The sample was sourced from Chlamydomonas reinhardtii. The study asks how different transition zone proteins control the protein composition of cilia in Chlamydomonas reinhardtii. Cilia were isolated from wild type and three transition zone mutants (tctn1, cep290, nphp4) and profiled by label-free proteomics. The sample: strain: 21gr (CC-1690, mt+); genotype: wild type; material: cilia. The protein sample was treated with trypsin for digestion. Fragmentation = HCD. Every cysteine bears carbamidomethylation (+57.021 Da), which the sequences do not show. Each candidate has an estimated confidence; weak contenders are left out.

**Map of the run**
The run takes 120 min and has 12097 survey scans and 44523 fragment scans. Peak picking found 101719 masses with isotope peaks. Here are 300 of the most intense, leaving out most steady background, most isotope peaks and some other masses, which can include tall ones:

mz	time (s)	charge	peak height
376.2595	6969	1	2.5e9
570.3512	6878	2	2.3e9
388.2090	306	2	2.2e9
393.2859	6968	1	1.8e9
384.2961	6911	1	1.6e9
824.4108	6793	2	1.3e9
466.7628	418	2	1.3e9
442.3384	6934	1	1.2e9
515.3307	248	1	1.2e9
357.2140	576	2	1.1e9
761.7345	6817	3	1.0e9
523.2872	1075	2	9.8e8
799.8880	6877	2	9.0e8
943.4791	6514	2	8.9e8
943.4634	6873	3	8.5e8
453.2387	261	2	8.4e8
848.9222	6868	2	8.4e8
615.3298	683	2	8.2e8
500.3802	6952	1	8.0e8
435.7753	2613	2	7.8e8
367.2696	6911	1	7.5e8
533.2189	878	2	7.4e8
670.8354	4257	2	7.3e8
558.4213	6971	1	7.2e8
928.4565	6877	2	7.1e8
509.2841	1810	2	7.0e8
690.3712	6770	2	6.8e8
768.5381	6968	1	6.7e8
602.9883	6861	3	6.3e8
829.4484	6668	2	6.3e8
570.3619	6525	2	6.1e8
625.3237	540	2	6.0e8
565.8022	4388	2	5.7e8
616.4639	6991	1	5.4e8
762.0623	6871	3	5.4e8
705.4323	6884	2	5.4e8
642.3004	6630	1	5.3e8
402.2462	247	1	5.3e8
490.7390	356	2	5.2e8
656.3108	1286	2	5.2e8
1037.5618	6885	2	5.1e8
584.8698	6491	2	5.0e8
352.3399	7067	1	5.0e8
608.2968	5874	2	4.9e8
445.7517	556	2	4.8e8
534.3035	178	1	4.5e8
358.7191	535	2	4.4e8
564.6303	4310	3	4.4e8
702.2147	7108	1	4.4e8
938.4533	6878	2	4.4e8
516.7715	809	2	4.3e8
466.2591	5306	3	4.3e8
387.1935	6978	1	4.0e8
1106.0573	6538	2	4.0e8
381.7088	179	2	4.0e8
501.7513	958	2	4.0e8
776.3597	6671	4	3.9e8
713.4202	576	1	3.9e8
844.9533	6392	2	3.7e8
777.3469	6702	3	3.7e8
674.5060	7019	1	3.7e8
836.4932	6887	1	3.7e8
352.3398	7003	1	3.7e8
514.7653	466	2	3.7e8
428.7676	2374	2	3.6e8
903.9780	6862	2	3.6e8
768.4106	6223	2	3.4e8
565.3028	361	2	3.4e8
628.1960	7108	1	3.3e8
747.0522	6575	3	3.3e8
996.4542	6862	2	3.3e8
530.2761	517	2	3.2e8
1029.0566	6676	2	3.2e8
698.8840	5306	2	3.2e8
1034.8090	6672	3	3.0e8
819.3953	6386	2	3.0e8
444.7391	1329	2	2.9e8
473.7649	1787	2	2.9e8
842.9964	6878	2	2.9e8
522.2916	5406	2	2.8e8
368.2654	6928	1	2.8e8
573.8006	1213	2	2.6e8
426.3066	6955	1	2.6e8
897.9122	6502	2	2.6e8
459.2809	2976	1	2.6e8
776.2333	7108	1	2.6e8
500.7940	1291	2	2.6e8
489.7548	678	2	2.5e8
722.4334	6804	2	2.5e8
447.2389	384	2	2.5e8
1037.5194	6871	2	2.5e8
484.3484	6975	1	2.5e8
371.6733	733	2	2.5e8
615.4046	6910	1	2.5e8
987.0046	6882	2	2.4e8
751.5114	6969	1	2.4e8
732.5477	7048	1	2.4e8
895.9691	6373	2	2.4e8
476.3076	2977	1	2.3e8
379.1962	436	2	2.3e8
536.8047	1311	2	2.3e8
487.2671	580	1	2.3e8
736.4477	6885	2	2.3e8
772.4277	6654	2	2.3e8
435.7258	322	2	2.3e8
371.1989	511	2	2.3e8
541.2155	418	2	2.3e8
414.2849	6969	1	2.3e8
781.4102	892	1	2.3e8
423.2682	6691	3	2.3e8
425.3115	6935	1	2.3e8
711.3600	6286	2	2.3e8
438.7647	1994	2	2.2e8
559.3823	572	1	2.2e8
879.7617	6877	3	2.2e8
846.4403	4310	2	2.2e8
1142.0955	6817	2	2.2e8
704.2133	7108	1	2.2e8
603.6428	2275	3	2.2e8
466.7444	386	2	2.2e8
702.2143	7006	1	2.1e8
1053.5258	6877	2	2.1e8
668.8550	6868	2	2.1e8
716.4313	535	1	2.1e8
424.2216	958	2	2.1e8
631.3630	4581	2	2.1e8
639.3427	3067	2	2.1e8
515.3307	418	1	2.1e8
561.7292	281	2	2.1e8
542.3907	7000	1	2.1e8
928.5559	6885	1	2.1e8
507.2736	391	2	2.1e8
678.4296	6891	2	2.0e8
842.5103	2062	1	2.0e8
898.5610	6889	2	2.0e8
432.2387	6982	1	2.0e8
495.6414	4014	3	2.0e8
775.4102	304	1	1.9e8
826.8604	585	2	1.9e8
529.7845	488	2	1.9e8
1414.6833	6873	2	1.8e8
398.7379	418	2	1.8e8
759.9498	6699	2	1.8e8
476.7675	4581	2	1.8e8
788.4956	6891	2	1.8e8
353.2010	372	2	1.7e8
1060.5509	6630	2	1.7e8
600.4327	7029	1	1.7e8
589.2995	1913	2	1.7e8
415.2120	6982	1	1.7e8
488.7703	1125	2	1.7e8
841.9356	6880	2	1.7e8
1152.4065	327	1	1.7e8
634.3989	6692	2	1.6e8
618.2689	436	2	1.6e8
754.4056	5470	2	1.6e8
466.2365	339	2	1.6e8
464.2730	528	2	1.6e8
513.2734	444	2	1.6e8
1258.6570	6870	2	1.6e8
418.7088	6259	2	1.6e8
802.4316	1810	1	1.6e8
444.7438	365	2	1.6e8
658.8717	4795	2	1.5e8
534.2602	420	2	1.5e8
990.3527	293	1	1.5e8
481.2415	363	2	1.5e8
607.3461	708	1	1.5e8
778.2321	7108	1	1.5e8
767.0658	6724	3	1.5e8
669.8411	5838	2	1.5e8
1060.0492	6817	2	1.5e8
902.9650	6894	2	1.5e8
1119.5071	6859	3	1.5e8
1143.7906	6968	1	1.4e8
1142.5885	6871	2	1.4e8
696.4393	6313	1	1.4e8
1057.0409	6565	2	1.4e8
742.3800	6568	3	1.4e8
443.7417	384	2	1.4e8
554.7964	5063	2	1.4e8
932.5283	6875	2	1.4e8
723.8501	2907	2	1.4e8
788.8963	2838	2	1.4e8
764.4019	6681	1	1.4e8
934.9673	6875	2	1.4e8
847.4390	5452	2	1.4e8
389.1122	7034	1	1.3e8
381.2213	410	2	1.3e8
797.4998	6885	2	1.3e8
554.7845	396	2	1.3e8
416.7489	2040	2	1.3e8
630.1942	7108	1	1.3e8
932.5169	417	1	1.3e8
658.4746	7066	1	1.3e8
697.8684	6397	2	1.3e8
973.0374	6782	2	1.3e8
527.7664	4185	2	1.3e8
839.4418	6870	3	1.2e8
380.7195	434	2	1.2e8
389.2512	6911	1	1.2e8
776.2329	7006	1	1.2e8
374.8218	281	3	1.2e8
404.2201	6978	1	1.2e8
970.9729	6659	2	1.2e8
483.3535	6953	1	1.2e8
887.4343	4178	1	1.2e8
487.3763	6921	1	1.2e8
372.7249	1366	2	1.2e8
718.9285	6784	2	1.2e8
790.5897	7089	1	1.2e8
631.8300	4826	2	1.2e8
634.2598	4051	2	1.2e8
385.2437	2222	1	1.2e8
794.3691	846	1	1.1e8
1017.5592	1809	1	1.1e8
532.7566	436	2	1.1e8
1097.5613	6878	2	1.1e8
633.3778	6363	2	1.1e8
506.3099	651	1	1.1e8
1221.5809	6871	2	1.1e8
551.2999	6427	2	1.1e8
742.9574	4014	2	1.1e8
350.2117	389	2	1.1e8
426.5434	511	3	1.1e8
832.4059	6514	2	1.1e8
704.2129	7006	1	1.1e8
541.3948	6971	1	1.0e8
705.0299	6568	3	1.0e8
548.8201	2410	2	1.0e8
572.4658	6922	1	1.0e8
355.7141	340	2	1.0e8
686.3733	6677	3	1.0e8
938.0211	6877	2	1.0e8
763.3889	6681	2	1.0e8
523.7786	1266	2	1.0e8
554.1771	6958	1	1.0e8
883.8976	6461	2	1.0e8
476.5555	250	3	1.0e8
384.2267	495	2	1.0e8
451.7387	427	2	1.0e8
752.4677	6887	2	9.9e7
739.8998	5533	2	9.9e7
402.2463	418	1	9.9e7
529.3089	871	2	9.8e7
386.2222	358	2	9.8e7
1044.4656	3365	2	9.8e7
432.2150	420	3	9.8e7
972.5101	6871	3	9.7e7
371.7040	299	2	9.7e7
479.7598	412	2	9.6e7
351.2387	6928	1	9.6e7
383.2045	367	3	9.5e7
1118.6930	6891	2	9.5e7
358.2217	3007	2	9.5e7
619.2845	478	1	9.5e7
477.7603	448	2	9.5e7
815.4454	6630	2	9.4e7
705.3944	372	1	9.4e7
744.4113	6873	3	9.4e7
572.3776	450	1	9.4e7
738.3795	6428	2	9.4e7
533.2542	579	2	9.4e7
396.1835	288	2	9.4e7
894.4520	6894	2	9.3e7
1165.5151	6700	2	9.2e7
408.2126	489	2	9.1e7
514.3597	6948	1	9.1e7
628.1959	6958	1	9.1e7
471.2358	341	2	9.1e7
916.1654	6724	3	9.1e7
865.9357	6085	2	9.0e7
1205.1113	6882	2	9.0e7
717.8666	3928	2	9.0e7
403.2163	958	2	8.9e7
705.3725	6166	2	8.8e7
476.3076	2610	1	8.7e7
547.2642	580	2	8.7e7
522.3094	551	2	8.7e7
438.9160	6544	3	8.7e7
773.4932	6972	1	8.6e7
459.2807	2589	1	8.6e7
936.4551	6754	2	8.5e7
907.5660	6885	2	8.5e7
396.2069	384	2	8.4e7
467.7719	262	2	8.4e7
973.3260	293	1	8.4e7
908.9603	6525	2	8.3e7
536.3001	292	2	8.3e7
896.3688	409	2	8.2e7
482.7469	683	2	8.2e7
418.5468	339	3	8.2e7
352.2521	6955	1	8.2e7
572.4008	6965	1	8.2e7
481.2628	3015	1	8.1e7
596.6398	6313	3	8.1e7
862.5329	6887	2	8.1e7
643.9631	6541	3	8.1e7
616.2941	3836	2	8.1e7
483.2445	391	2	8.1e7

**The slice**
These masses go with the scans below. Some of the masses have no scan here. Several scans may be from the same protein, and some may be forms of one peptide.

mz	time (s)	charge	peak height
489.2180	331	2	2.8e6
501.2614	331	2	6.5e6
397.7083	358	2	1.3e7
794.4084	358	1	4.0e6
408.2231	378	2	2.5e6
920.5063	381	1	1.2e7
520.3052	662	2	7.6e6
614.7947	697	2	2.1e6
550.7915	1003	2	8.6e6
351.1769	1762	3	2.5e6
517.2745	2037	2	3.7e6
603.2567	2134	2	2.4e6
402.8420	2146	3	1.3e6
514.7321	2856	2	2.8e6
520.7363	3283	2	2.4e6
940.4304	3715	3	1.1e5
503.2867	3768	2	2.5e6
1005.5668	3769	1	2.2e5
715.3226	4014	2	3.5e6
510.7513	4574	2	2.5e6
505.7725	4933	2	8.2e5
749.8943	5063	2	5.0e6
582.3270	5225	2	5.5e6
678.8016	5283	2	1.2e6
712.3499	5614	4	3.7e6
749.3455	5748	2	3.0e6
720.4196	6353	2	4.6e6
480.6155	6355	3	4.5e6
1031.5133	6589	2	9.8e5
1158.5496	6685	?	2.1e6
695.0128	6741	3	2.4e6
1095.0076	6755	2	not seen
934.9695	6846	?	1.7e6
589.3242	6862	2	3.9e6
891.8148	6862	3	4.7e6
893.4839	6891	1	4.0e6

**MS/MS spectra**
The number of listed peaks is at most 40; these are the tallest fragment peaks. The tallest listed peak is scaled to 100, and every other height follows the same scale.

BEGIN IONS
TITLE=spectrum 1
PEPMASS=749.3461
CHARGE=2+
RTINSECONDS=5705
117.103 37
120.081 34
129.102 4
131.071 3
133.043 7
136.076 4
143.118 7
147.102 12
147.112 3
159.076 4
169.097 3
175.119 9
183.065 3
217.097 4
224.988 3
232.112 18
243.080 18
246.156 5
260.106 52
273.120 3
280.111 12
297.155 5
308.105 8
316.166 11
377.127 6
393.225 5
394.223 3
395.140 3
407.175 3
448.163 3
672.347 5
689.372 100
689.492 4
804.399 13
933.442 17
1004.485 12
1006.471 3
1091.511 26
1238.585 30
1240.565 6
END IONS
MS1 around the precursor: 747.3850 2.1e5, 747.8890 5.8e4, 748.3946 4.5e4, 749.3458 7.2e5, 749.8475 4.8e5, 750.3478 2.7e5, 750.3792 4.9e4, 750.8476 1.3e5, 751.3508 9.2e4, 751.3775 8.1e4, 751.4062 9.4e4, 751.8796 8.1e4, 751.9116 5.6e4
Best candidate: VCFSAEDPAQFAR (prob. 99%)
Annotated peaks: 120.081 -> imm F, 133.043 -> imm C(cam), 159.076 -> int SA, 169.097 -> int PA, 175.119 -> y1, 232.112 -> a2, 246.156 -> y2, 260.106 -> b2, 280.111 -> int CF-CO, 297.155 -> int PAQ, 308.105 -> int CF, 377.127 -> int CFS-H2O, 393.225 -> y3, 395.140 -> int CFS, 407.175 -> b3, 672.347 -> y6-NH3, 689.372 -> y6, 804.399 -> y7, 933.442 -> y8, 1004.485 -> y9, 1091.511 -> y10, 1238.585 -> y11

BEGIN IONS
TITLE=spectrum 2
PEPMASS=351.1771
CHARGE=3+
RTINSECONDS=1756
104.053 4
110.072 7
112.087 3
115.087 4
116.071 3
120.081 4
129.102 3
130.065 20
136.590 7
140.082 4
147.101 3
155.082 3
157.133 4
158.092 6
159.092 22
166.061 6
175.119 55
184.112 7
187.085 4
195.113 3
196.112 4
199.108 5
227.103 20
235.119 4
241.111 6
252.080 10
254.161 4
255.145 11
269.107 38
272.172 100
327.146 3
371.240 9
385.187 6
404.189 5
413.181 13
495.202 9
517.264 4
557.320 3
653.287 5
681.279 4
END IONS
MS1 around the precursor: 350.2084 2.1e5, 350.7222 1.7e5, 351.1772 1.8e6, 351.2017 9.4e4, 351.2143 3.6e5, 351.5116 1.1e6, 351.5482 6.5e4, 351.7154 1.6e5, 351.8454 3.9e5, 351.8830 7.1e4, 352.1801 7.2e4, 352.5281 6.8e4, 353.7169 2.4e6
Best candidate: MHPEWVPR (prob. 99%)
Annotated peaks: 104.053 -> imm M, 110.072 -> imm H, 112.087 -> imm R-NH3, 136.590 -> y2(2+), 158.092 -> y1-NH3, 159.092 -> imm W, 175.119 -> y1, 199.108 -> int PE-CO, 227.103 -> int PE, 235.119 -> int HP, 241.111 -> a2, 254.161 -> y2-H2O, 255.145 -> y2-NH3, 269.107 -> b2, 272.172 -> y2, 371.240 -> y3, 413.181 -> int PEW, 495.202 -> b4, 557.320 -> y4, 653.287 -> a5, 681.279 -> b5

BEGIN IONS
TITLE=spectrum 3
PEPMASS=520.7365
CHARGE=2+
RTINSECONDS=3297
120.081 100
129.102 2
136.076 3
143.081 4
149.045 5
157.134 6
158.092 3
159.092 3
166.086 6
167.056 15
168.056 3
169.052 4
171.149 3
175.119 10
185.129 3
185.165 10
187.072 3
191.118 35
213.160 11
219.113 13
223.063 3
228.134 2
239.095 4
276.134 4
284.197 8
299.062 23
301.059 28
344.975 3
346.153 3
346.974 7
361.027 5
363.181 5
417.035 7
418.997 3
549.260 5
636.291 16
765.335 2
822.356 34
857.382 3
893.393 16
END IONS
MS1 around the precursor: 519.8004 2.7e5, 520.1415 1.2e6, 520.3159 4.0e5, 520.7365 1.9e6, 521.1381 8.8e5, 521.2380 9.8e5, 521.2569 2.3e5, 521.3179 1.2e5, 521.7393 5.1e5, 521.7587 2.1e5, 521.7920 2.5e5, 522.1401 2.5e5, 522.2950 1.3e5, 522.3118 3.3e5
Best candidate: FAGESWGMR (prob. 99%)
Annotated peaks: 120.081 -> imm F, 158.092 -> y1-NH3, 159.092 -> imm W, 175.119 -> y1, 187.072 -> int GE, 191.118 -> a2, 219.113 -> b2, 276.134 -> b3, 346.153 -> y3-NH3, 363.181 -> y3, 549.260 -> y4, 636.291 -> y5, 765.335 -> y6, 822.356 -> y7, 893.393 -> y8

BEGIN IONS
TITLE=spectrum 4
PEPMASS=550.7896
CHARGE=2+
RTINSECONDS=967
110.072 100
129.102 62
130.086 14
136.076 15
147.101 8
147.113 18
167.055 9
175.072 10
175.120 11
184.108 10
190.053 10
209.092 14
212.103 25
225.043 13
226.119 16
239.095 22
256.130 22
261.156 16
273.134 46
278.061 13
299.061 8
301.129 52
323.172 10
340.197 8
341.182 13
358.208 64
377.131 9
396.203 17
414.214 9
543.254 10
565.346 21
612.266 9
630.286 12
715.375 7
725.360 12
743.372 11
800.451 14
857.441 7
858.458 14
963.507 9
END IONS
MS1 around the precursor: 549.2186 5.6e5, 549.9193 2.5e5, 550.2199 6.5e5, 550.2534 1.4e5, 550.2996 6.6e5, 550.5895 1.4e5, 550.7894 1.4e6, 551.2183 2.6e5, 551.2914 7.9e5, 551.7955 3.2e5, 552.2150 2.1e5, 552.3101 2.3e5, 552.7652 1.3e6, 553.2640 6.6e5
Best candidate: HYIESLPNK (prob. 99%)
Annotated peaks: 110.072 -> imm H, 129.102 -> y1-H2O, 130.086 -> y1-NH3, 136.076 -> imm Y, 147.113 -> y1, 184.108 -> int PN-CO, 212.103 -> int PN, 261.156 -> y2, 273.134 -> a2, 301.129 -> b2, 340.197 -> y3-H2O, 341.182 -> y3-NH3, 358.208 -> y3, 396.203 -> b3-H2O, 414.214 -> b3, 543.254 -> b4, 630.286 -> b5, 715.375 -> a6, 725.360 -> b6-H2O, 743.372 -> b6, 800.451 -> y7, 963.507 -> y8

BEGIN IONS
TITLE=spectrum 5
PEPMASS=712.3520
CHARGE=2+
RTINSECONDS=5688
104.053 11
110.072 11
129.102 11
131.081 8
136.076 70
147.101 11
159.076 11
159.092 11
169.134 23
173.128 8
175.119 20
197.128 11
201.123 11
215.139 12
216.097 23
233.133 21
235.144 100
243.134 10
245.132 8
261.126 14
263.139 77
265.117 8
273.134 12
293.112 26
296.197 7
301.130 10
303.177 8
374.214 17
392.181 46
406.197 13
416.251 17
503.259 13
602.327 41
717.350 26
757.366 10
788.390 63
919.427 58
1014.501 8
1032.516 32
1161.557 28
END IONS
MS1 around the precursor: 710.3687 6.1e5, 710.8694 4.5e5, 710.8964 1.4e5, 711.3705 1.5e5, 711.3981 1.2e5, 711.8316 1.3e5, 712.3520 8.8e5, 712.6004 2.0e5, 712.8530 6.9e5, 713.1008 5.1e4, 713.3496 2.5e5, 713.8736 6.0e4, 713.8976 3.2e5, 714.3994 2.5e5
Best candidate: VYELMADVEAQR (prob. 99%)
Annotated peaks: 104.053 -> imm M, 136.076 -> imm Y, 175.119 -> y1, 215.139 -> int EL-CO, 235.144 -> a2, 243.134 -> int EL, 245.132 -> int LM, 263.139 -> b2, 265.117 -> int YE-CO, 293.112 -> int YE, 303.177 -> y2, 374.214 -> y3, 392.181 -> b3, 406.197 -> int YEL, 503.259 -> y4, 602.327 -> y5, 717.350 -> y6, 788.390 -> y7, 919.427 -> y8, 1014.501 -> y9-H2O, 1032.516 -> y9, 1161.557 -> y10

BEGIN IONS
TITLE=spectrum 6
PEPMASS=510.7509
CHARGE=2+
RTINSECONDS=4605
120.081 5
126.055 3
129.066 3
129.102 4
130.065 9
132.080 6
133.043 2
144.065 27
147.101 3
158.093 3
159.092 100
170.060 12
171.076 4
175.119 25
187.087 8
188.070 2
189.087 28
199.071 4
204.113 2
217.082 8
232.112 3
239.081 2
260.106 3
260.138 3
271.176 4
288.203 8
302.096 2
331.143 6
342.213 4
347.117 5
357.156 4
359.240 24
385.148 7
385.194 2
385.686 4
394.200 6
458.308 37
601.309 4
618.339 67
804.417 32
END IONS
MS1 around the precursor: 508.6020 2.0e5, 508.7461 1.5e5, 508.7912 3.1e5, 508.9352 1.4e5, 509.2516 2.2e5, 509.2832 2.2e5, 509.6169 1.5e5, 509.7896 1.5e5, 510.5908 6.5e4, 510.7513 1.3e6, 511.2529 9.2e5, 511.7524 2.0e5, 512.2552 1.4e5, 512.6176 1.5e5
Best candidate: DTWCVALR (prob. 99%)
Annotated peaks: 133.043 -> imm C(cam), 158.093 -> y1-NH3, 159.092 -> imm W, 175.119 -> y1, 189.087 -> a2, 199.071 -> b2-H2O, 217.082 -> b2, 232.112 -> int CV-CO, 260.106 -> int CV, 271.176 -> y2-NH3, 288.203 -> y2, 331.143 -> int CVA, 342.213 -> y3-NH3, 347.117 -> int WC, 359.240 -> y3, 385.148 -> b3-H2O, 394.200 -> y6-NH3(2+), 458.308 -> y4, 601.309 -> y5-NH3, 618.339 -> y5, 804.417 -> y6

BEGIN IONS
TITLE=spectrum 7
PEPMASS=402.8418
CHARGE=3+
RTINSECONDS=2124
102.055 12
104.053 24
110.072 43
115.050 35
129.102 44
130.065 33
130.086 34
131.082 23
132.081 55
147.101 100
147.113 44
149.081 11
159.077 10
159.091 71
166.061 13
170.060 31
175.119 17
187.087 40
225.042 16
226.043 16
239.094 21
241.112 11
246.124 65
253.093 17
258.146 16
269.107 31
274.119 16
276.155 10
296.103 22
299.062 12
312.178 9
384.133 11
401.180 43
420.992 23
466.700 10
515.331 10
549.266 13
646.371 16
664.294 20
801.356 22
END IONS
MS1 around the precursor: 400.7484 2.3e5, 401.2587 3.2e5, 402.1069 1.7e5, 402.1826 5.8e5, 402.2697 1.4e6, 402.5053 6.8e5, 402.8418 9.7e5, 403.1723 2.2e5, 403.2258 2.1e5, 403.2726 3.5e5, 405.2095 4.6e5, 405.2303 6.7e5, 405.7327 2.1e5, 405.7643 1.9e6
Best candidate: SWMHDSWEK selected as M+1 (prob. 99%)
Annotated peaks: 102.055 -> imm E, 104.053 -> imm M, 110.072 -> imm H, 129.102 -> y1-H2O, 130.086 -> y1-NH3, 147.113 -> y1, 159.091 -> imm W, 241.112 -> int MH-CO, 246.124 -> a2, 253.093 -> int HD, 258.146 -> y2-H2O, 269.107 -> int MH, 274.119 -> b2, 276.155 -> y2, 384.133 -> int MHD, 401.180 -> y6(2+), 466.700 -> y7(2+), 549.266 -> y4, 664.294 -> y5, 801.356 -> y6

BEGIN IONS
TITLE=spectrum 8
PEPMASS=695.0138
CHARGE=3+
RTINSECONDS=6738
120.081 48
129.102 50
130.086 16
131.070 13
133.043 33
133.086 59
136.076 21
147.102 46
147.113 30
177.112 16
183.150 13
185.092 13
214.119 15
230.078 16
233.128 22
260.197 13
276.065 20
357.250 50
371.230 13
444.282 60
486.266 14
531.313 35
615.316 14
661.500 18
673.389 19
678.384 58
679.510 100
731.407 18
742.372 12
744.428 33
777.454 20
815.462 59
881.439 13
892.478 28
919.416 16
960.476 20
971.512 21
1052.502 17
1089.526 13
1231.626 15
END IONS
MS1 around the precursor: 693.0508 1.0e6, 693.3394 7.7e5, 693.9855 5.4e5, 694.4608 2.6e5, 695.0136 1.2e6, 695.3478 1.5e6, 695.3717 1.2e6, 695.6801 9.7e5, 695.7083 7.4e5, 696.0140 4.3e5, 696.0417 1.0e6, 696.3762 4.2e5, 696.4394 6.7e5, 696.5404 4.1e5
Best candidate: KIEFNVNDACDVFSPSLK (prob. 99%)
Annotated peaks: 120.081 -> imm F, 129.102 -> y1-H2O, 130.086 -> y1-NH3, 133.043 -> imm C(cam), 147.113 -> y1, 177.112 -> b3-H2O(2+), 260.197 -> y2, 371.230 -> b3, 444.282 -> y4, 531.313 -> y5, 615.316 -> b5-NH3, 678.384 -> y6, 731.407 -> b6, 777.454 -> y7, 892.478 -> y8, 960.476 -> b8, 1052.502 -> y9

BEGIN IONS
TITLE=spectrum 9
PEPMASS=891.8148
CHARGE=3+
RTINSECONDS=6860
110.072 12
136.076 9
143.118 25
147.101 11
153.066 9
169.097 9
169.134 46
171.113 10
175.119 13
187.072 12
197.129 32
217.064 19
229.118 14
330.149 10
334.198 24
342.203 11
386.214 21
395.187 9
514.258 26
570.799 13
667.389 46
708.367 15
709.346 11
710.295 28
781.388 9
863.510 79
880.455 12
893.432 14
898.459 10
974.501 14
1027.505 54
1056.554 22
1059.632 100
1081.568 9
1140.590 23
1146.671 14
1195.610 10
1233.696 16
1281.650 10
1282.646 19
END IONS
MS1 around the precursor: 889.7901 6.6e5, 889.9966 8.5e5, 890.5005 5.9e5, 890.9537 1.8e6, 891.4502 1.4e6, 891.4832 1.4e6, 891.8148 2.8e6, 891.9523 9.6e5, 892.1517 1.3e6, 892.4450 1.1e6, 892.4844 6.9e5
Best candidate: VTVHSTSSVEILDASSPVPVPAIGPGR selected as M+1 (prob. 90%)
Annotated peaks: 110.072 -> imm H, 143.118 -> int IG-CO, 169.097 -> int PA, 169.134 -> int PV-CO, 171.113 -> int IG, 175.119 -> y1, 187.072 -> int DA, 197.129 -> int PV, 229.118 -> int VE, 334.198 -> y7(2+), 342.203 -> int VEI, 386.214 -> y4, 514.258 -> b10(2+), 570.799 -> b11(2+), 667.389 -> y7, 781.388 -> b8-H2O, 863.510 -> y9, 880.455 -> b9-H2O, 898.459 -> b9, 1027.505 -> b10, 1059.632 -> y11, 1140.590 -> b11, 1146.671 -> y12, 1233.696 -> y13

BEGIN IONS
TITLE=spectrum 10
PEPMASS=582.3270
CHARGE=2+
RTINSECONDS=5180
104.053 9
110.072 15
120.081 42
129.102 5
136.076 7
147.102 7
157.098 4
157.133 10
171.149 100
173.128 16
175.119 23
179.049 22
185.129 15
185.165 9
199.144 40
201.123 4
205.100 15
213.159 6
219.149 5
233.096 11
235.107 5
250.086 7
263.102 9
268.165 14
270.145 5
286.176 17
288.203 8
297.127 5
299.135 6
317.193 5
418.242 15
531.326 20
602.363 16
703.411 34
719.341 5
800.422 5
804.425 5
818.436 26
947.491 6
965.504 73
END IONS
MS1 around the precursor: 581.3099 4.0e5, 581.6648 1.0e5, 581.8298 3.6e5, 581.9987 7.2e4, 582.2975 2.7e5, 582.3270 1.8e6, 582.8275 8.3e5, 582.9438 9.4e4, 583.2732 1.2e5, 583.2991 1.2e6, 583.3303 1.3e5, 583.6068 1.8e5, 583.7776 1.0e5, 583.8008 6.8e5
Best candidate: VVFDTALTAAR (prob. 99%)
Annotated peaks: 120.081 -> imm F, 157.133 -> int AL-CO, 171.149 -> a2, 175.119 -> y1, 185.129 -> int AL, 199.144 -> b2, 235.107 -> int FD-CO, 263.102 -> int FD, 268.165 -> int TAL-H2O, 286.176 -> int TAL, 317.193 -> y3, 418.242 -> y4, 531.326 -> y5, 602.363 -> y6, 703.411 -> y7, 800.422 -> y8-H2O, 818.436 -> y8, 947.491 -> y9-H2O, 965.504 -> y9

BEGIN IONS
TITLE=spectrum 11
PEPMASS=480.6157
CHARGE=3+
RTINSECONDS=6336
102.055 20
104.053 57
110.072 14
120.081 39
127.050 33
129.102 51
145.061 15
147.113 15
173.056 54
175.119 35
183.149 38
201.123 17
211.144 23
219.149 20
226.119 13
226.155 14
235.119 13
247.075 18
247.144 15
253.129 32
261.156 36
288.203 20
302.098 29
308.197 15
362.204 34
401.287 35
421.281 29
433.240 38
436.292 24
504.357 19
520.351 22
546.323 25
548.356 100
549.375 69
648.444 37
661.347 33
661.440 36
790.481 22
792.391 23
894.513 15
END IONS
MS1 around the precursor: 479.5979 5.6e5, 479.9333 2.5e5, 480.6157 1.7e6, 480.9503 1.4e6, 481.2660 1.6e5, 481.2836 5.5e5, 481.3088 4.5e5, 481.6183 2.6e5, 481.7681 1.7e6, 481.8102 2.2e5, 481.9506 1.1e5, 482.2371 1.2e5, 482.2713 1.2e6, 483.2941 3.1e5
Best candidate: KPPLLVMDLATNK (prob. 99%)
Annotated peaks: 104.053 -> imm M, 129.102 -> y1-H2O, 147.113 -> y1, 226.155 -> b2, 261.156 -> y2, 308.197 -> int PPL, 362.204 -> y3, 421.281 -> int PPLL, 433.240 -> y4, 436.292 -> b4, 520.351 -> int PPLLV, 546.323 -> y5, 549.375 -> b5, 648.444 -> b6, 661.347 -> y6, 792.391 -> y7, 894.513 -> b8

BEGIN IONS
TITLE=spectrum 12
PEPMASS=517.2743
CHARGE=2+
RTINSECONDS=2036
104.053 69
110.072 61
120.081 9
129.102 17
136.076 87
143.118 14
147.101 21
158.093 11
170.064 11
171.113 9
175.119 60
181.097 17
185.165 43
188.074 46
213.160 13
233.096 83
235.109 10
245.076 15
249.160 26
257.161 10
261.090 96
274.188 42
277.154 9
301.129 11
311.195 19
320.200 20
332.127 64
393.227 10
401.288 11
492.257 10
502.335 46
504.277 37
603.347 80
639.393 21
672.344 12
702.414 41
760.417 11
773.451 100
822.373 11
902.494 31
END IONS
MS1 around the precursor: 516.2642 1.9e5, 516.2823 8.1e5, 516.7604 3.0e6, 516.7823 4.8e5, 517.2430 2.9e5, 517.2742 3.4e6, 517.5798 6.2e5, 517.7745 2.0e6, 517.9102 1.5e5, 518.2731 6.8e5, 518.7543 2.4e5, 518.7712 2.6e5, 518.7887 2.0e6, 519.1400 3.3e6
Best candidate: MEAVVTEVR (prob. 99%)
Annotated peaks: 104.053 -> imm M, 143.118 -> int AV-CO, 158.093 -> y1-NH3, 171.113 -> int AV, 175.119 -> y1, 233.096 -> a2, 257.161 -> y2-NH3, 261.090 -> b2, 274.188 -> y2, 332.127 -> b3, 504.277 -> y4, 603.347 -> y5, 702.414 -> y6, 773.451 -> y7, 902.494 -> y8

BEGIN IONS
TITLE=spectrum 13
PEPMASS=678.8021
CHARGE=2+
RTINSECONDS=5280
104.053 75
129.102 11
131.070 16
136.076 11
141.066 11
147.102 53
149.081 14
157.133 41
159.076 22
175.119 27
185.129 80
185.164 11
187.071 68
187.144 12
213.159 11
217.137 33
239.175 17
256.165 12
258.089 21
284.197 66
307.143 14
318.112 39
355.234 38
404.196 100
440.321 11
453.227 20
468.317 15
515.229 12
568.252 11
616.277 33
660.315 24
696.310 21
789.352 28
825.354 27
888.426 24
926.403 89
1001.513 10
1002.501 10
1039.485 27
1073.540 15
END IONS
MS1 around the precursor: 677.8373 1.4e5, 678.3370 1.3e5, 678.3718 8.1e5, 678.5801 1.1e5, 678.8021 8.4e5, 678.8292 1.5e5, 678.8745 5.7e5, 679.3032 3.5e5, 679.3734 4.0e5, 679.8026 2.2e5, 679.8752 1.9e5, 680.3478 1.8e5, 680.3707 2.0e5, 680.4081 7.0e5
Best candidate: GEMITEQDMFR (prob. 99%)
Annotated peaks: 104.053 -> imm M, 159.076 -> a2, 175.119 -> y1, 187.071 -> b2, 318.112 -> b3, 453.227 -> y3, 568.252 -> y4, 696.310 -> y5, 789.352 -> b7, 825.354 -> y6, 926.403 -> y7, 1039.485 -> y8
Likely co-fragmented peptide: ALVALVEGAQPCK, 2+, precursor 678.37. Ions: 185.129 -> b2, 284.197 -> b3, 307.143 -> y2, 355.234 -> b4, 404.196 -> y3, 468.317 -> b5, 660.315 -> y6, 888.426 -> y8, 1001.513 -> y9

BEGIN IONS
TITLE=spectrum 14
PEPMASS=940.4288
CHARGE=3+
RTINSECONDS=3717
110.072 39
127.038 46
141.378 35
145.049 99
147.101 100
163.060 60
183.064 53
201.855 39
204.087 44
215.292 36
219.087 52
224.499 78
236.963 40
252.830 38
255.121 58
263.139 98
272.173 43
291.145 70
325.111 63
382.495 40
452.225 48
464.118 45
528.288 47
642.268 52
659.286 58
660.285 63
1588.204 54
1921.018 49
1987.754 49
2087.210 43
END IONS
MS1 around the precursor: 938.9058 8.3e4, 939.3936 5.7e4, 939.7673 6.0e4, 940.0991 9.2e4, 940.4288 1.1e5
Best candidate: unknown

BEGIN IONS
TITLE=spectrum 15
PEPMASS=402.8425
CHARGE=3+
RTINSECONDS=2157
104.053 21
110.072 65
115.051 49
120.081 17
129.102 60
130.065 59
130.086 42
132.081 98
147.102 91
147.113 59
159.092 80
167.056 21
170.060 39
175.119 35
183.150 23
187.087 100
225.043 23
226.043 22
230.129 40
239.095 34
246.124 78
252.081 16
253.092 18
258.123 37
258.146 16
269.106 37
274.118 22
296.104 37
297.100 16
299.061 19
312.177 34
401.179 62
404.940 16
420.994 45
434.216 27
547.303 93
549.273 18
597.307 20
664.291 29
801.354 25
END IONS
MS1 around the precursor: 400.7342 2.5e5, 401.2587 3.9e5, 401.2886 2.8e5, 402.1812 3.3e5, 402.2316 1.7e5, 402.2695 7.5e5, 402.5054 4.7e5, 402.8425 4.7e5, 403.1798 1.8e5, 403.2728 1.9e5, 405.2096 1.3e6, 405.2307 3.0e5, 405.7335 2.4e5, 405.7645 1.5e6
Best candidate: SWMHDSWEK selected as M+1 (prob. 99%)
Annotated peaks: 104.053 -> imm M, 110.072 -> imm H, 129.102 -> y1-H2O, 130.086 -> y1-NH3, 147.113 -> y1, 159.092 -> imm W, 246.124 -> a2, 258.146 -> y2-H2O, 274.118 -> b2, 401.179 -> y6(2+), 549.273 -> y4, 664.291 -> y5, 801.354 -> y6

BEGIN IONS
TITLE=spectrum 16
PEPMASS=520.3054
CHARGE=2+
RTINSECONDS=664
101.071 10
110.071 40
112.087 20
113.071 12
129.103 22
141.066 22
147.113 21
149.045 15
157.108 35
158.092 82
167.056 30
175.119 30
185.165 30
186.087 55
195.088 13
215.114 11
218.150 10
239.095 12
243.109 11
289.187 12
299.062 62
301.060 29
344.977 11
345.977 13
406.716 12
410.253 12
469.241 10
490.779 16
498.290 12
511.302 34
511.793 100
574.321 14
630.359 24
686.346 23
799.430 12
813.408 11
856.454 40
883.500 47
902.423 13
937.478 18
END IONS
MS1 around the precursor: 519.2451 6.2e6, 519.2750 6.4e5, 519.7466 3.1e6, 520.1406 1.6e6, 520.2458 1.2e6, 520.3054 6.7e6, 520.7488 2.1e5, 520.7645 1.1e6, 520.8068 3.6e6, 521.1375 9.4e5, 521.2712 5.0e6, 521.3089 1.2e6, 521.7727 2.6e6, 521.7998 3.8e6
Best candidate: RPGVPLTSGR (prob. 90%)
Annotated peaks: 112.087 -> imm R-NH3, 157.108 -> y1-H2O, 158.092 -> y1-NH3, 175.119 -> y1, 215.114 -> y2-NH3, 410.253 -> b4, 511.302 -> precursor-H2O(2+), 511.793 -> precursor-NH3(2+), 630.359 -> y6, 883.500 -> y9

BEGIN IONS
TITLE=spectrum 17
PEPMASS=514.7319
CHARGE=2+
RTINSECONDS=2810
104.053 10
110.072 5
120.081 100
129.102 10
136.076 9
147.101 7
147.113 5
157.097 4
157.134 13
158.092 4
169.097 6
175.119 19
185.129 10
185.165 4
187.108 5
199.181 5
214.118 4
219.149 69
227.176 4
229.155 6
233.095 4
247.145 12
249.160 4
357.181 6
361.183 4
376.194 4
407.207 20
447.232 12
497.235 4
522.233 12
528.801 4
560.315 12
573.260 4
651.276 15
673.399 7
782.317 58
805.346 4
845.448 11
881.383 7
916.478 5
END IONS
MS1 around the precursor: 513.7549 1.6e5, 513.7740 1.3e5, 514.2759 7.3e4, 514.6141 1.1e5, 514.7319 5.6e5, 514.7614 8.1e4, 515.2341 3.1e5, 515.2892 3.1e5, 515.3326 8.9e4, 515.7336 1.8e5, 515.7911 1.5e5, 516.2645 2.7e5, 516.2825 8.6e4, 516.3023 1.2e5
Best candidate: FVMEDTMR (prob. 99%)
Annotated peaks: 104.053 -> imm M, 120.081 -> imm F, 158.092 -> y1-NH3, 175.119 -> y1, 219.149 -> a2, 233.095 -> int TM, 247.145 -> b2, 407.207 -> y3, 522.233 -> y4, 651.276 -> y5, 782.317 -> y6, 881.383 -> y7

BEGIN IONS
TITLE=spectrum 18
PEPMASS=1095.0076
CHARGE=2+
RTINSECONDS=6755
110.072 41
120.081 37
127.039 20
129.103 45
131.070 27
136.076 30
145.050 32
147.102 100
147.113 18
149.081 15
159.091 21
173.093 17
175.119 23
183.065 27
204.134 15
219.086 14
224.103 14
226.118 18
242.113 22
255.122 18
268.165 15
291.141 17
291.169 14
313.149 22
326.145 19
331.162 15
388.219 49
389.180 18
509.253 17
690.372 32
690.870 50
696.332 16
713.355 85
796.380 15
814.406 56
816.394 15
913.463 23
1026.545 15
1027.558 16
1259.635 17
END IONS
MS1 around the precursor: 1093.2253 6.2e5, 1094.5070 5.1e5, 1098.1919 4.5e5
Best candidate: GTTAYCFETMLVTPNNPGSK selected as M+1 (prob. 90%)
Annotated peaks: 120.081 -> imm F, 129.103 -> y1-H2O, 136.076 -> imm Y, 147.113 -> y1, 242.113 -> b3-H2O, 291.169 -> y3, 313.149 -> b4-H2O, 326.145 -> int PNN, 331.162 -> b4, 388.219 -> y4, 696.332 -> y7-NH3, 713.355 -> y7, 814.406 -> y8, 913.463 -> y9, 1026.545 -> y10

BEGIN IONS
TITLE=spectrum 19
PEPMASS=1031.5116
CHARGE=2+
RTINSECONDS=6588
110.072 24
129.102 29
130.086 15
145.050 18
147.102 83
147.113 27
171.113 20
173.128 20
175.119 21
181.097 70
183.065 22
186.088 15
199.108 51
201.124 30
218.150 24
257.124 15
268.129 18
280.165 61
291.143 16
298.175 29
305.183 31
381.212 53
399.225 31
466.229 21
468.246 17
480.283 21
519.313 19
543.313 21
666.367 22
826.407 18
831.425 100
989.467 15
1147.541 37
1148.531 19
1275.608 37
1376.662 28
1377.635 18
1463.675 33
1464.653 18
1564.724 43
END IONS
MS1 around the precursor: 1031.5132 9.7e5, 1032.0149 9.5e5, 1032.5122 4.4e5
Best candidate: LSPTVTSTGAGTYCFTLSAK (prob. 99%)
Annotated peaks: 129.102 -> y1-H2O, 130.086 -> y1-NH3, 147.113 -> y1, 171.113 -> int PT-CO, 173.128 -> a2, 181.097 -> int PT-H2O, 186.088 -> int GAG, 199.108 -> int PT, 201.124 -> b2, 218.150 -> y2, 280.165 -> b3-H2O, 298.175 -> b3, 305.183 -> y3, 381.212 -> b4-H2O, 399.225 -> b4, 480.283 -> b5-H2O, 519.313 -> y5, 826.407 -> y7, 989.467 -> y8, 1147.541 -> y10, 1275.608 -> y12, 1376.662 -> y13, 1463.675 -> y14, 1564.724 -> y15

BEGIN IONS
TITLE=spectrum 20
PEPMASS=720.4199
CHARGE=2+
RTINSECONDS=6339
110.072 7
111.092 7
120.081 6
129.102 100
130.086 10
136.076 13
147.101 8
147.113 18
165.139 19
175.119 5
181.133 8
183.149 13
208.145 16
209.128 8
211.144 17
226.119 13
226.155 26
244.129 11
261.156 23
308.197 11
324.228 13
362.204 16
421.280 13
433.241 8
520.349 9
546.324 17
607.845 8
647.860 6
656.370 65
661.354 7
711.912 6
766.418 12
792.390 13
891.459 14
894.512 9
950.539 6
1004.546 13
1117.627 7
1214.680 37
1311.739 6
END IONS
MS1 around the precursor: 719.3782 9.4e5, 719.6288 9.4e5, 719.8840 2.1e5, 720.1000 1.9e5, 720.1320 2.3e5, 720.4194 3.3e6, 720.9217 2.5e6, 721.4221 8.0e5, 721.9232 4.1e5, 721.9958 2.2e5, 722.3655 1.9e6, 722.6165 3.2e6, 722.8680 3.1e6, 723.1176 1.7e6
Same neutral mass as scan 11, in a different charge state and at about the same time. Shared peaks include scan 11's b8, y1, y2, y3, y4, y5, y6 and y7.
Best candidate: KPPLLVMDLATNK (prob. 99%)
Annotated peaks: 129.102 -> y1-H2O, 130.086 -> y1-NH3, 147.113 -> y1, 183.149 -> int PL-CO, 208.145 -> b2-H2O, 209.128 -> b2-NH3, 211.144 -> int PL, 226.155 -> b2, 244.129 -> y2-NH3, 261.156 -> y2, 308.197 -> int PPL, 324.228 -> int PLL, 362.204 -> y3, 421.280 -> int PPLL, 433.241 -> y4, 520.349 -> int PPLLV, 546.324 -> y5, 607.845 -> y11(2+), 647.860 -> y12-NH3(2+), 656.370 -> y12(2+), 661.354 -> y6, 711.912 -> precursor-NH3(2+), 792.390 -> y7, 891.459 -> y8, 894.512 -> b8, 1004.546 -> y9, 1117.627 -> y10, 1214.680 -> y11, 1311.739 -> y12

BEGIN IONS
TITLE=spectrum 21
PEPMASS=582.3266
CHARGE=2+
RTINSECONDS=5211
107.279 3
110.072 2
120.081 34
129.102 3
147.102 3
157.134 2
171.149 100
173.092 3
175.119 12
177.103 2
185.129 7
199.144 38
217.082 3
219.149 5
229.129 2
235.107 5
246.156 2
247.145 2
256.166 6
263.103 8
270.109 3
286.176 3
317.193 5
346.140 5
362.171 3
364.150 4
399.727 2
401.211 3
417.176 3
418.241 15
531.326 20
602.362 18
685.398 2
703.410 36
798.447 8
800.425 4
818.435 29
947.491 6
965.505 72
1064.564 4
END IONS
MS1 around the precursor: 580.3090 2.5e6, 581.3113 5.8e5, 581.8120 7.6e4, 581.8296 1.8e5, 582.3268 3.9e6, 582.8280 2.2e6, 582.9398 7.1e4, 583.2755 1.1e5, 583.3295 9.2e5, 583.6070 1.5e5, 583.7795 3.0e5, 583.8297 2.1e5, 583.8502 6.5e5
Same precursor as scan 10. The peaks in common include that scan's y1, y3, y4, y5, y6, y7, y8 and y9.
Best candidate: VVFDTALTAAR (prob. 99%)
Annotated peaks: 120.081 -> imm F, 157.134 -> int AL-CO, 171.149 -> a2, 173.092 -> int TA, 175.119 -> y1, 185.129 -> int AL, 199.144 -> b2, 217.082 -> int DT, 219.149 -> int VF-CO, 229.129 -> y2-NH3, 235.107 -> int FD-CO, 246.156 -> y2, 247.145 -> int VF, 263.103 -> int FD, 286.176 -> int TAL, 317.193 -> y3, 346.140 -> int FDT-H2O, 362.171 -> int VFD, 364.150 -> int FDT, 401.211 -> y4-NH3, 418.241 -> y4, 531.326 -> y5, 602.362 -> y6, 685.398 -> y7-H2O, 703.410 -> y7, 800.425 -> y8-H2O, 818.435 -> y8, 947.491 -> y9-H2O, 965.505 -> y9, 1064.564 -> y10

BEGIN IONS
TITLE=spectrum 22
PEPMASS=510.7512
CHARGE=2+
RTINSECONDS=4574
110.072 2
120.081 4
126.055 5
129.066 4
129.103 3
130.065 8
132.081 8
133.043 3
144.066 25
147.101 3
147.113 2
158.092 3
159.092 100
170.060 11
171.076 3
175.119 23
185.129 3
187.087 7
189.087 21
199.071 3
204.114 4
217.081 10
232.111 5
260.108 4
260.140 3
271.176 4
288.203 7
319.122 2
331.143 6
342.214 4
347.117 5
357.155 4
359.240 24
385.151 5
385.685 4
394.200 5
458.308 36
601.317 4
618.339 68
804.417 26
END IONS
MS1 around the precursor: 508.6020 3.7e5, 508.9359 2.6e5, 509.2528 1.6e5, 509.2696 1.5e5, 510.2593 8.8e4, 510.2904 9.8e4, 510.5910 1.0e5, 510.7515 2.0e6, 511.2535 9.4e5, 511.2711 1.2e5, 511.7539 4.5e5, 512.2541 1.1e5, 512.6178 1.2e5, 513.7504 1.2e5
Same precursor as scan 6. Shared peaks include scan 6's b2, y1, y2, y3, y4, y5 and y6.
Best candidate: DTWCVALR (prob. 99%)
Annotated peaks: 133.043 -> imm C(cam), 158.092 -> y1-NH3, 159.092 -> imm W, 175.119 -> y1, 185.129 -> int AL, 189.087 -> a2, 199.071 -> b2-H2O, 217.081 -> b2, 232.111 -> int CV-CO, 260.108 -> int CV, 271.176 -> y2-NH3, 288.203 -> y2, 319.122 -> int WC-CO, 331.143 -> int CVA, 342.214 -> y3-NH3, 347.117 -> int WC, 359.240 -> y3, 385.151 -> b3-H2O, 394.200 -> y6-NH3(2+), 458.308 -> y4, 601.317 -> y5-NH3, 618.339 -> y5, 804.417 -> y6

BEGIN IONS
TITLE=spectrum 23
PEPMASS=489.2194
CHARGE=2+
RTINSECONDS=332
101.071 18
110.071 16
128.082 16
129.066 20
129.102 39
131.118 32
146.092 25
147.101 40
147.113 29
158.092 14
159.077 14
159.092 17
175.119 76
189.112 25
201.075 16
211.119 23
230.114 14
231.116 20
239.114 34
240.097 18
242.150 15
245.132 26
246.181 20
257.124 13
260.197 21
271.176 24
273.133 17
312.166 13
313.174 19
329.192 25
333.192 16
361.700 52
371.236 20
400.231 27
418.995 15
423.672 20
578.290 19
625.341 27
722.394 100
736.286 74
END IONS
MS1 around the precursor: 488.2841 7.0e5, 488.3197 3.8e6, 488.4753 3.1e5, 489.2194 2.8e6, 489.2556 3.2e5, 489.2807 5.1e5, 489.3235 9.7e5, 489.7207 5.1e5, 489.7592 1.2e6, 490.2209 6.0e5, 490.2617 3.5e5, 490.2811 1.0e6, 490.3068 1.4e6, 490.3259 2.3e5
Best candidate: unknown

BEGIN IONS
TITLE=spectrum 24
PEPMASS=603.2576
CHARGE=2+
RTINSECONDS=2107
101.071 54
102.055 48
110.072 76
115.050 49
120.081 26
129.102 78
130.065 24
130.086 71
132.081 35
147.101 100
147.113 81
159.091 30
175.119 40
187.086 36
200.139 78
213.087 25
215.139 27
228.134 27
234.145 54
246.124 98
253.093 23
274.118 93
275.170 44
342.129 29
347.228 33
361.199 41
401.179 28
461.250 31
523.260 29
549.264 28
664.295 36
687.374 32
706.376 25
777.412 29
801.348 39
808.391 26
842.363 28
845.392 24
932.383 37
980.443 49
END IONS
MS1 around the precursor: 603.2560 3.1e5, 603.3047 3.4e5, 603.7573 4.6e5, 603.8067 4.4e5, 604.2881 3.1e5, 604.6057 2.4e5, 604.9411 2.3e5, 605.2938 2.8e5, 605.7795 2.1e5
Best candidate: SWMHDSWEK (prob. 99%)
Annotated peaks: 102.055 -> imm E, 110.072 -> imm H, 129.102 -> y1-H2O, 130.086 -> y1-NH3, 147.113 -> y1, 159.091 -> imm W, 246.124 -> a2, 274.118 -> b2, 401.179 -> y6(2+), 549.264 -> y4, 664.295 -> y5, 801.348 -> y6, 932.383 -> y7

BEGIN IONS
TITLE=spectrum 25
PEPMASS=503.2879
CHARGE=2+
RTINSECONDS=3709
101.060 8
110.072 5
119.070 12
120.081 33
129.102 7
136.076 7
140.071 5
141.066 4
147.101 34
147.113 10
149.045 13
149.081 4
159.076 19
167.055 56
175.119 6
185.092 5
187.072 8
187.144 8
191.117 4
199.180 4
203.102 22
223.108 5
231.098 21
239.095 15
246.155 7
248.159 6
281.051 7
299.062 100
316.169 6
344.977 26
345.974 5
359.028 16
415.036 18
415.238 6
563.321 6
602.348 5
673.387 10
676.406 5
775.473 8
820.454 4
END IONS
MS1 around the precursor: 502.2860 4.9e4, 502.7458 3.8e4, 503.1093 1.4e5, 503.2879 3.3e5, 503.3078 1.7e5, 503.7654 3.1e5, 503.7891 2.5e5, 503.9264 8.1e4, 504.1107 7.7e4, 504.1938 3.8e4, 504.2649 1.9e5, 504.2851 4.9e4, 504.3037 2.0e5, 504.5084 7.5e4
Best candidate: TEVIMAITK (prob. 90%)
Annotated peaks: 129.102 -> y1-H2O, 147.113 -> y1, 203.102 -> a2, 231.098 -> b2, 248.159 -> y2, 563.321 -> y5, 676.406 -> y6, 775.473 -> y7

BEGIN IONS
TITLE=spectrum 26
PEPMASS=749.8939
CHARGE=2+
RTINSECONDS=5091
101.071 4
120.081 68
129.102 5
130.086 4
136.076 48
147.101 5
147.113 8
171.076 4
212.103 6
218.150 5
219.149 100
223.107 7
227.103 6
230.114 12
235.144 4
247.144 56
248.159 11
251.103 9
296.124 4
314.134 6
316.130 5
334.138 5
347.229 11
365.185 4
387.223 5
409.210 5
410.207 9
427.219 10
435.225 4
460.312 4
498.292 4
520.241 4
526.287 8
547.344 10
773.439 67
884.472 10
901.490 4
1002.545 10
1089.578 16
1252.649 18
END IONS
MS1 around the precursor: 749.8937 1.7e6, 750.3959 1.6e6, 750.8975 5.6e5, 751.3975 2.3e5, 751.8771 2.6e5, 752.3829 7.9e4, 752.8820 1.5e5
Best candidate: FVYSTQPESIVTK (prob. 99%)
Annotated peaks: 101.071 -> imm Q, 120.081 -> imm F, 129.102 -> y1-H2O, 130.086 -> y1-NH3, 136.076 -> imm Y, 147.113 -> y1, 212.103 -> int TQ-H2O, 219.149 -> a2, 223.107 -> int YS-CO, 227.103 -> int PE, 230.114 -> int TQ, 247.144 -> b2, 248.159 -> y2, 251.103 -> int YS, 296.124 -> int PES-H2O, 314.134 -> int PES, 347.229 -> y3, 387.223 -> y7(2+), 410.207 -> b3, 427.219 -> int PESI, 460.312 -> y4, 526.287 -> int PESIV, 547.344 -> y5, 773.439 -> y7, 884.472 -> y8-NH3, 901.490 -> y8, 1002.545 -> y9, 1089.578 -> y10, 1252.649 -> y11

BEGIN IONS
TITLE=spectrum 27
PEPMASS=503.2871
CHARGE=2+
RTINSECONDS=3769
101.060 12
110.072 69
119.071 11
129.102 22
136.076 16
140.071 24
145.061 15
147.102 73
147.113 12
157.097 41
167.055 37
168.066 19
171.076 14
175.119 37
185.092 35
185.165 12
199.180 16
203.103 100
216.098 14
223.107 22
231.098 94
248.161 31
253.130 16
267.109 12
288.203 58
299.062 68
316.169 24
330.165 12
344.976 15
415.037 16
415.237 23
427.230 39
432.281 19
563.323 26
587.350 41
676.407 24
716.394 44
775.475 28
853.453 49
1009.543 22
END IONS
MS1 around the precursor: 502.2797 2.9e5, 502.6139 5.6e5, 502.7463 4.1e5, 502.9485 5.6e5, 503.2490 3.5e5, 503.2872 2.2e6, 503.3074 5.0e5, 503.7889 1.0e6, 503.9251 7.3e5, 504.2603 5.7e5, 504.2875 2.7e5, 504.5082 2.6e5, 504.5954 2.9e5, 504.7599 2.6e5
The same precursor as scan 25. Recurring here: scan 25's b2, y1, y2, y5, y6 and y7.
Best candidate: TEVIMAITK (prob. 99%)
Annotated peaks: 129.102 -> y1-H2O, 147.113 -> y1, 203.103 -> a2, 231.098 -> b2, 248.161 -> y2, 316.169 -> int IMA, 330.165 -> b3, 415.237 -> int VIMA, 432.281 -> y4, 563.323 -> y5, 676.407 -> y6, 775.475 -> y7

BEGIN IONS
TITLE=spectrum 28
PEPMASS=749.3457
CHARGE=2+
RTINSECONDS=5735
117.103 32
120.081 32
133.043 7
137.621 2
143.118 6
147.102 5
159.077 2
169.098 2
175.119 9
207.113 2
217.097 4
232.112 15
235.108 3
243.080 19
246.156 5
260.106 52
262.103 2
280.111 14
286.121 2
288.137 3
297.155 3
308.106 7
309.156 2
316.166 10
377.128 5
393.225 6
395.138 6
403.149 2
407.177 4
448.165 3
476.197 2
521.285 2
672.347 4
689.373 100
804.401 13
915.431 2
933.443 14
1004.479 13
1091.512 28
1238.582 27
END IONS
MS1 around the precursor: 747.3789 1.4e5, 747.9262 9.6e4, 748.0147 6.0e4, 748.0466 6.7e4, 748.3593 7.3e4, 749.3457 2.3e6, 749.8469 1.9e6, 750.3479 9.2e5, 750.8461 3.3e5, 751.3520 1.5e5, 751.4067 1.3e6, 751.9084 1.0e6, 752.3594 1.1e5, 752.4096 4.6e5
The same precursor as scan 1. The peaks in common include that scan's y2, y3, y6, y7, y8, y9, y10 and y11.
Best candidate: VCFSAEDPAQFAR (prob. 99%)
Annotated peaks: 120.081 -> imm F, 133.043 -> imm C(cam), 159.077 -> int SA, 169.098 -> int PA, 175.119 -> y1, 207.113 -> int FS-CO, 217.097 -> int FS-H2O, 232.112 -> a2, 235.108 -> int FS, 246.156 -> y2, 260.106 -> b2, 280.111 -> int CF-CO, 297.155 -> int PAQ, 308.106 -> int CF, 377.128 -> int CFS-H2O, 393.225 -> y3, 395.138 -> int CFS, 403.149 -> int SAED, 407.177 -> b3, 476.197 -> b4-H2O, 521.285 -> y4, 672.347 -> y6-NH3, 689.373 -> y6, 804.401 -> y7, 915.431 -> y8-H2O, 933.443 -> y8, 1004.479 -> y9, 1091.512 -> y10, 1238.582 -> y11

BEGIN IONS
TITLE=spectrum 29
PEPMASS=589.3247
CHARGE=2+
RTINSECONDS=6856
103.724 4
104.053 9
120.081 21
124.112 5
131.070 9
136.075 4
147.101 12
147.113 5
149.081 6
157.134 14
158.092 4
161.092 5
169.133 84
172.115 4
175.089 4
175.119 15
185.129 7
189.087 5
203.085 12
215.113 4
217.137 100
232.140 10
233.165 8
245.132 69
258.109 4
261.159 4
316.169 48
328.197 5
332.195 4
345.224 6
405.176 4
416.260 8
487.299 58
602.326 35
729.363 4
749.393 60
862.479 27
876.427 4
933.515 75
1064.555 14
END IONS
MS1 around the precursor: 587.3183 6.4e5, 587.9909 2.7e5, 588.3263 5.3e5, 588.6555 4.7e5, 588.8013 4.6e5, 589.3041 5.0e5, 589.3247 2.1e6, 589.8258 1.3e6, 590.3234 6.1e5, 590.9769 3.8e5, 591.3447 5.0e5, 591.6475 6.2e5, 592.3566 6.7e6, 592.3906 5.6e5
Best candidate: IMALFDAAIGR (prob. 99%)
Annotated peaks: 104.053 -> imm M, 120.081 -> imm F, 157.134 -> int AL-CO, 158.092 -> y1-NH3, 175.089 -> int MA-CO, 175.119 -> y1, 185.129 -> int AL, 203.085 -> int MA, 215.113 -> y2-NH3, 217.137 -> a2, 232.140 -> y2, 233.165 -> int LF-CO, 245.132 -> b2, 258.109 -> int DAA, 261.159 -> int LF, 316.169 -> b3, 328.197 -> y3-NH3, 332.195 -> int ALF, 345.224 -> y3, 405.176 -> int FDAA, 416.260 -> y4, 487.299 -> y5, 602.326 -> y6, 749.393 -> y7, 862.479 -> y8, 933.515 -> y9, 1064.555 -> y10

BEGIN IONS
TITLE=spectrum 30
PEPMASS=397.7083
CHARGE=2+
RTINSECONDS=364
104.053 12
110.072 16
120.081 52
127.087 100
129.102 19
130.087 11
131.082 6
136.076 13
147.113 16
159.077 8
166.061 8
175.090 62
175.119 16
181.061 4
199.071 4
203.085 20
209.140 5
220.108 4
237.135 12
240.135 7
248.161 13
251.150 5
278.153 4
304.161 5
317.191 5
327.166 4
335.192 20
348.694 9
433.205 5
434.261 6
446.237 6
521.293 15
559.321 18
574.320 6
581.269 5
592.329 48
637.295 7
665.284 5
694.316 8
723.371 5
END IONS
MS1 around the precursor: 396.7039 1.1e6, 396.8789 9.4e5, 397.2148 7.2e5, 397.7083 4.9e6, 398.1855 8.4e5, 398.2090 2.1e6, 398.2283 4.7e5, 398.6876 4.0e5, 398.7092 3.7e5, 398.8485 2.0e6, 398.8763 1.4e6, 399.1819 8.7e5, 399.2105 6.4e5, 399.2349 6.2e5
Best candidate: AMASVSTK (prob. 99%)
Annotated peaks: 104.053 -> imm M, 129.102 -> y1-H2O, 130.087 -> y1-NH3, 147.113 -> y1, 175.090 -> a2, 203.085 -> b2, 248.161 -> y2, 335.192 -> y3, 434.261 -> y4, 521.293 -> y5, 574.320 -> y6-H2O, 592.329 -> y6, 723.371 -> y7

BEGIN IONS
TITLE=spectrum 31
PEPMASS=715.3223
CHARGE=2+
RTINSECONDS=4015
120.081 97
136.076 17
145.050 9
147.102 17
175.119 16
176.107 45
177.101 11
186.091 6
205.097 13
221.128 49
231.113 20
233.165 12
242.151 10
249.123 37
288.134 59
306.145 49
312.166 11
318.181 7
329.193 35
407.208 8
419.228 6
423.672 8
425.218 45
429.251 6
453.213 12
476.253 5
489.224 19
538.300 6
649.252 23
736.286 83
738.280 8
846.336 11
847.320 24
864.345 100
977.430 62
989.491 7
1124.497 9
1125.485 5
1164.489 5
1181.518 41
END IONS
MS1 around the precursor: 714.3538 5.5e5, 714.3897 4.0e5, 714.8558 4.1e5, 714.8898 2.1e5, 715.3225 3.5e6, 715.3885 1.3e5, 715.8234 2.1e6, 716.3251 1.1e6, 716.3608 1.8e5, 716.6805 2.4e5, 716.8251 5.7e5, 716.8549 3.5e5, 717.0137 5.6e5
Best candidate: FTGFIQSCCPGR (prob. 99%)
Annotated peaks: 120.081 -> imm F, 175.119 -> y1, 177.101 -> int GF-CO, 205.097 -> int GF, 221.128 -> a2, 231.113 -> b2-H2O, 242.151 -> int IQ, 249.123 -> b2, 288.134 -> b3-H2O, 306.145 -> b3, 312.166 -> y3-NH3, 318.181 -> int GFI, 329.193 -> y3, 419.228 -> int TGFI, 423.672 -> y7-H2O(2+), 425.218 -> a4, 453.213 -> b4, 476.253 -> int FIQS, 489.224 -> y4, 649.252 -> y5, 736.286 -> y6, 846.336 -> y7-H2O, 847.320 -> y7-NH3, 864.345 -> y7, 977.430 -> y8, 1124.497 -> y9, 1164.489 -> y10-NH3, 1181.518 -> y10

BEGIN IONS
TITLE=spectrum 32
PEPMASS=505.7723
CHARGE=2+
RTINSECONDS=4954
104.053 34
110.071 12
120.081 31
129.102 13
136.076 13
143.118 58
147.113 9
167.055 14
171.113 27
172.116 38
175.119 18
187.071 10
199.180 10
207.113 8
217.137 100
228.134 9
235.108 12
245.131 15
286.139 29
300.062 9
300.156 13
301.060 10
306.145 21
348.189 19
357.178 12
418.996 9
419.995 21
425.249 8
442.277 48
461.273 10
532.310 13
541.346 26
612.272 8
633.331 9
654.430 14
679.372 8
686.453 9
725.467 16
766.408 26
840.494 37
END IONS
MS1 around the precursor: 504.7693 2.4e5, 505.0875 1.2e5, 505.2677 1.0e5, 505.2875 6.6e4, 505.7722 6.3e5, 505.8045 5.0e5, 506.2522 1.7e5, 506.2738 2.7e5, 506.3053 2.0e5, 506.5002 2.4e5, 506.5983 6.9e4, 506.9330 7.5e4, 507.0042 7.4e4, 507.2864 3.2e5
Best candidate: MLSFALNSK (prob. 99%)
Annotated peaks: 104.053 -> imm M, 120.081 -> imm F, 129.102 -> y1-H2O, 147.113 -> y1, 217.137 -> a2, 245.131 -> b2, 306.145 -> int SFA, 348.189 -> y3, 461.273 -> y4, 532.310 -> y5, 679.372 -> y6, 766.408 -> y7

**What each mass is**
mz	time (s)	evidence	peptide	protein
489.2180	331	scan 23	no label	-
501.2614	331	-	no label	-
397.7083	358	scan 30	AMASVSTK	Uncharacterized protein (A0A2K3DE97)
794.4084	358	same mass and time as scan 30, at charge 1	AMASVSTK	Uncharacterized protein (A0A2K3DE97)
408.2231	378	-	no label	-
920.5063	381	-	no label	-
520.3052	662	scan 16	RPGVPLTSGR	Uncharacterized protein (A0A2K3DE97)
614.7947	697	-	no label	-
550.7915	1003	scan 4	HYIESLPNK	Uncharacterized protein (A0A2K3DE97)
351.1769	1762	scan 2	MHPEWVPR	Uncharacterized protein (A0A2K3DE97)
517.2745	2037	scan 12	MEAVVTEVR	Uncharacterized protein (A0A2K3DE97)
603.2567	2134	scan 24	SWMHDSWEK	Uncharacterized protein (A0A2K3DE97)
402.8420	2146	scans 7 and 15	SWMHDSWEK selected as M+1	Uncharacterized protein (A0A2K3DE97)
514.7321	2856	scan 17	FVMEDTMR	Uncharacterized protein (A0A2K3DE97)
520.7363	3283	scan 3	FAGESWGMR	Uncharacterized protein (A0A2K3DE97)
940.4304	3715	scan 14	no label	-
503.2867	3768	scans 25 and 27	TEVIMAITK	Uncharacterized protein (A0A2K3DE97)
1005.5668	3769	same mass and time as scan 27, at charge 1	TEVIMAITK	Uncharacterized protein (A0A2K3DE97)
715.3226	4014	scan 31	FTGFIQSCCPGR	Uncharacterized protein (A0A2K3DE97)
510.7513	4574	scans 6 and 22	DTWCVALR	Uncharacterized protein (A0A2K3DE97)
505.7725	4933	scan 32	MLSFALNSK	Uncharacterized protein (A0A2K3DE97)
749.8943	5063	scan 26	FVYSTQPESIVTK	Uncharacterized protein (A0A2K3DE97)
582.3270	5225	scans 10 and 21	VVFDTALTAAR	Uncharacterized protein (A0A2K3DE97)
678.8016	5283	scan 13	GEMITEQDMFR	Uncharacterized protein (A0A2K3DE97)
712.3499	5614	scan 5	VYELMADVEAQR	Uncharacterized protein (A0A2K3DE97)
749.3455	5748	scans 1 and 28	VCFSAEDPAQFAR	Uncharacterized protein (A0A2K3DE97)
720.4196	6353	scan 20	KPPLLVMDLATNK	Uncharacterized protein (A0A2K3DE97)
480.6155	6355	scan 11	KPPLLVMDLATNK	Uncharacterized protein (A0A2K3DE97)
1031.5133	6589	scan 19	LSPTVTSTGAGTYCFTLSAK	Pherophorin-C1 protein (Q3HTK6)
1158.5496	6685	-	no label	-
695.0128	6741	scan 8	KIEFNVNDACDVFSPSLK	Pherophorin-C1 protein (Q3HTK6)
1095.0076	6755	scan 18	GTTAYCFETMLVTPNNPGSK selected as M+1	Pherophorin-C1 protein (Q3HTK6)
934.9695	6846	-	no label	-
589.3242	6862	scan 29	IMALFDAAIGR	Uncharacterized protein (A0A2K3DE97)
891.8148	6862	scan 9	VTVHSTSSVEILDASSPVPVPAIGPGR selected as M+1	Uncharacterized protein (A0A2K3DE97)
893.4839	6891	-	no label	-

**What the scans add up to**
- Scans 1, 2, 3, 4, 5, 6, 7, 9, 10, 11, 12, 13, 15, 16, 17, 20, 21, 22, 24, 25, 26, 27, 28, 29, 30, 31 and 32: 20 peptides of Uncharacterized protein (CHLRE_09g392282v5, A0A2K3DE97). These scans cover residues 134-151, 214-226, 267-275, 302-312, 399-407, 451-458, 497-504, 514-565, 570-593, 741-748, 771-791, 813-821, 842-852, 874-882 and 941-949 of its 4165 residues.
- Scans 8, 18 and 19: 3 peptides of Pherophorin-C1 protein (Q3HTK6). These scans cover residues 42-61, 77-94 and 612-631 of its 738 residues.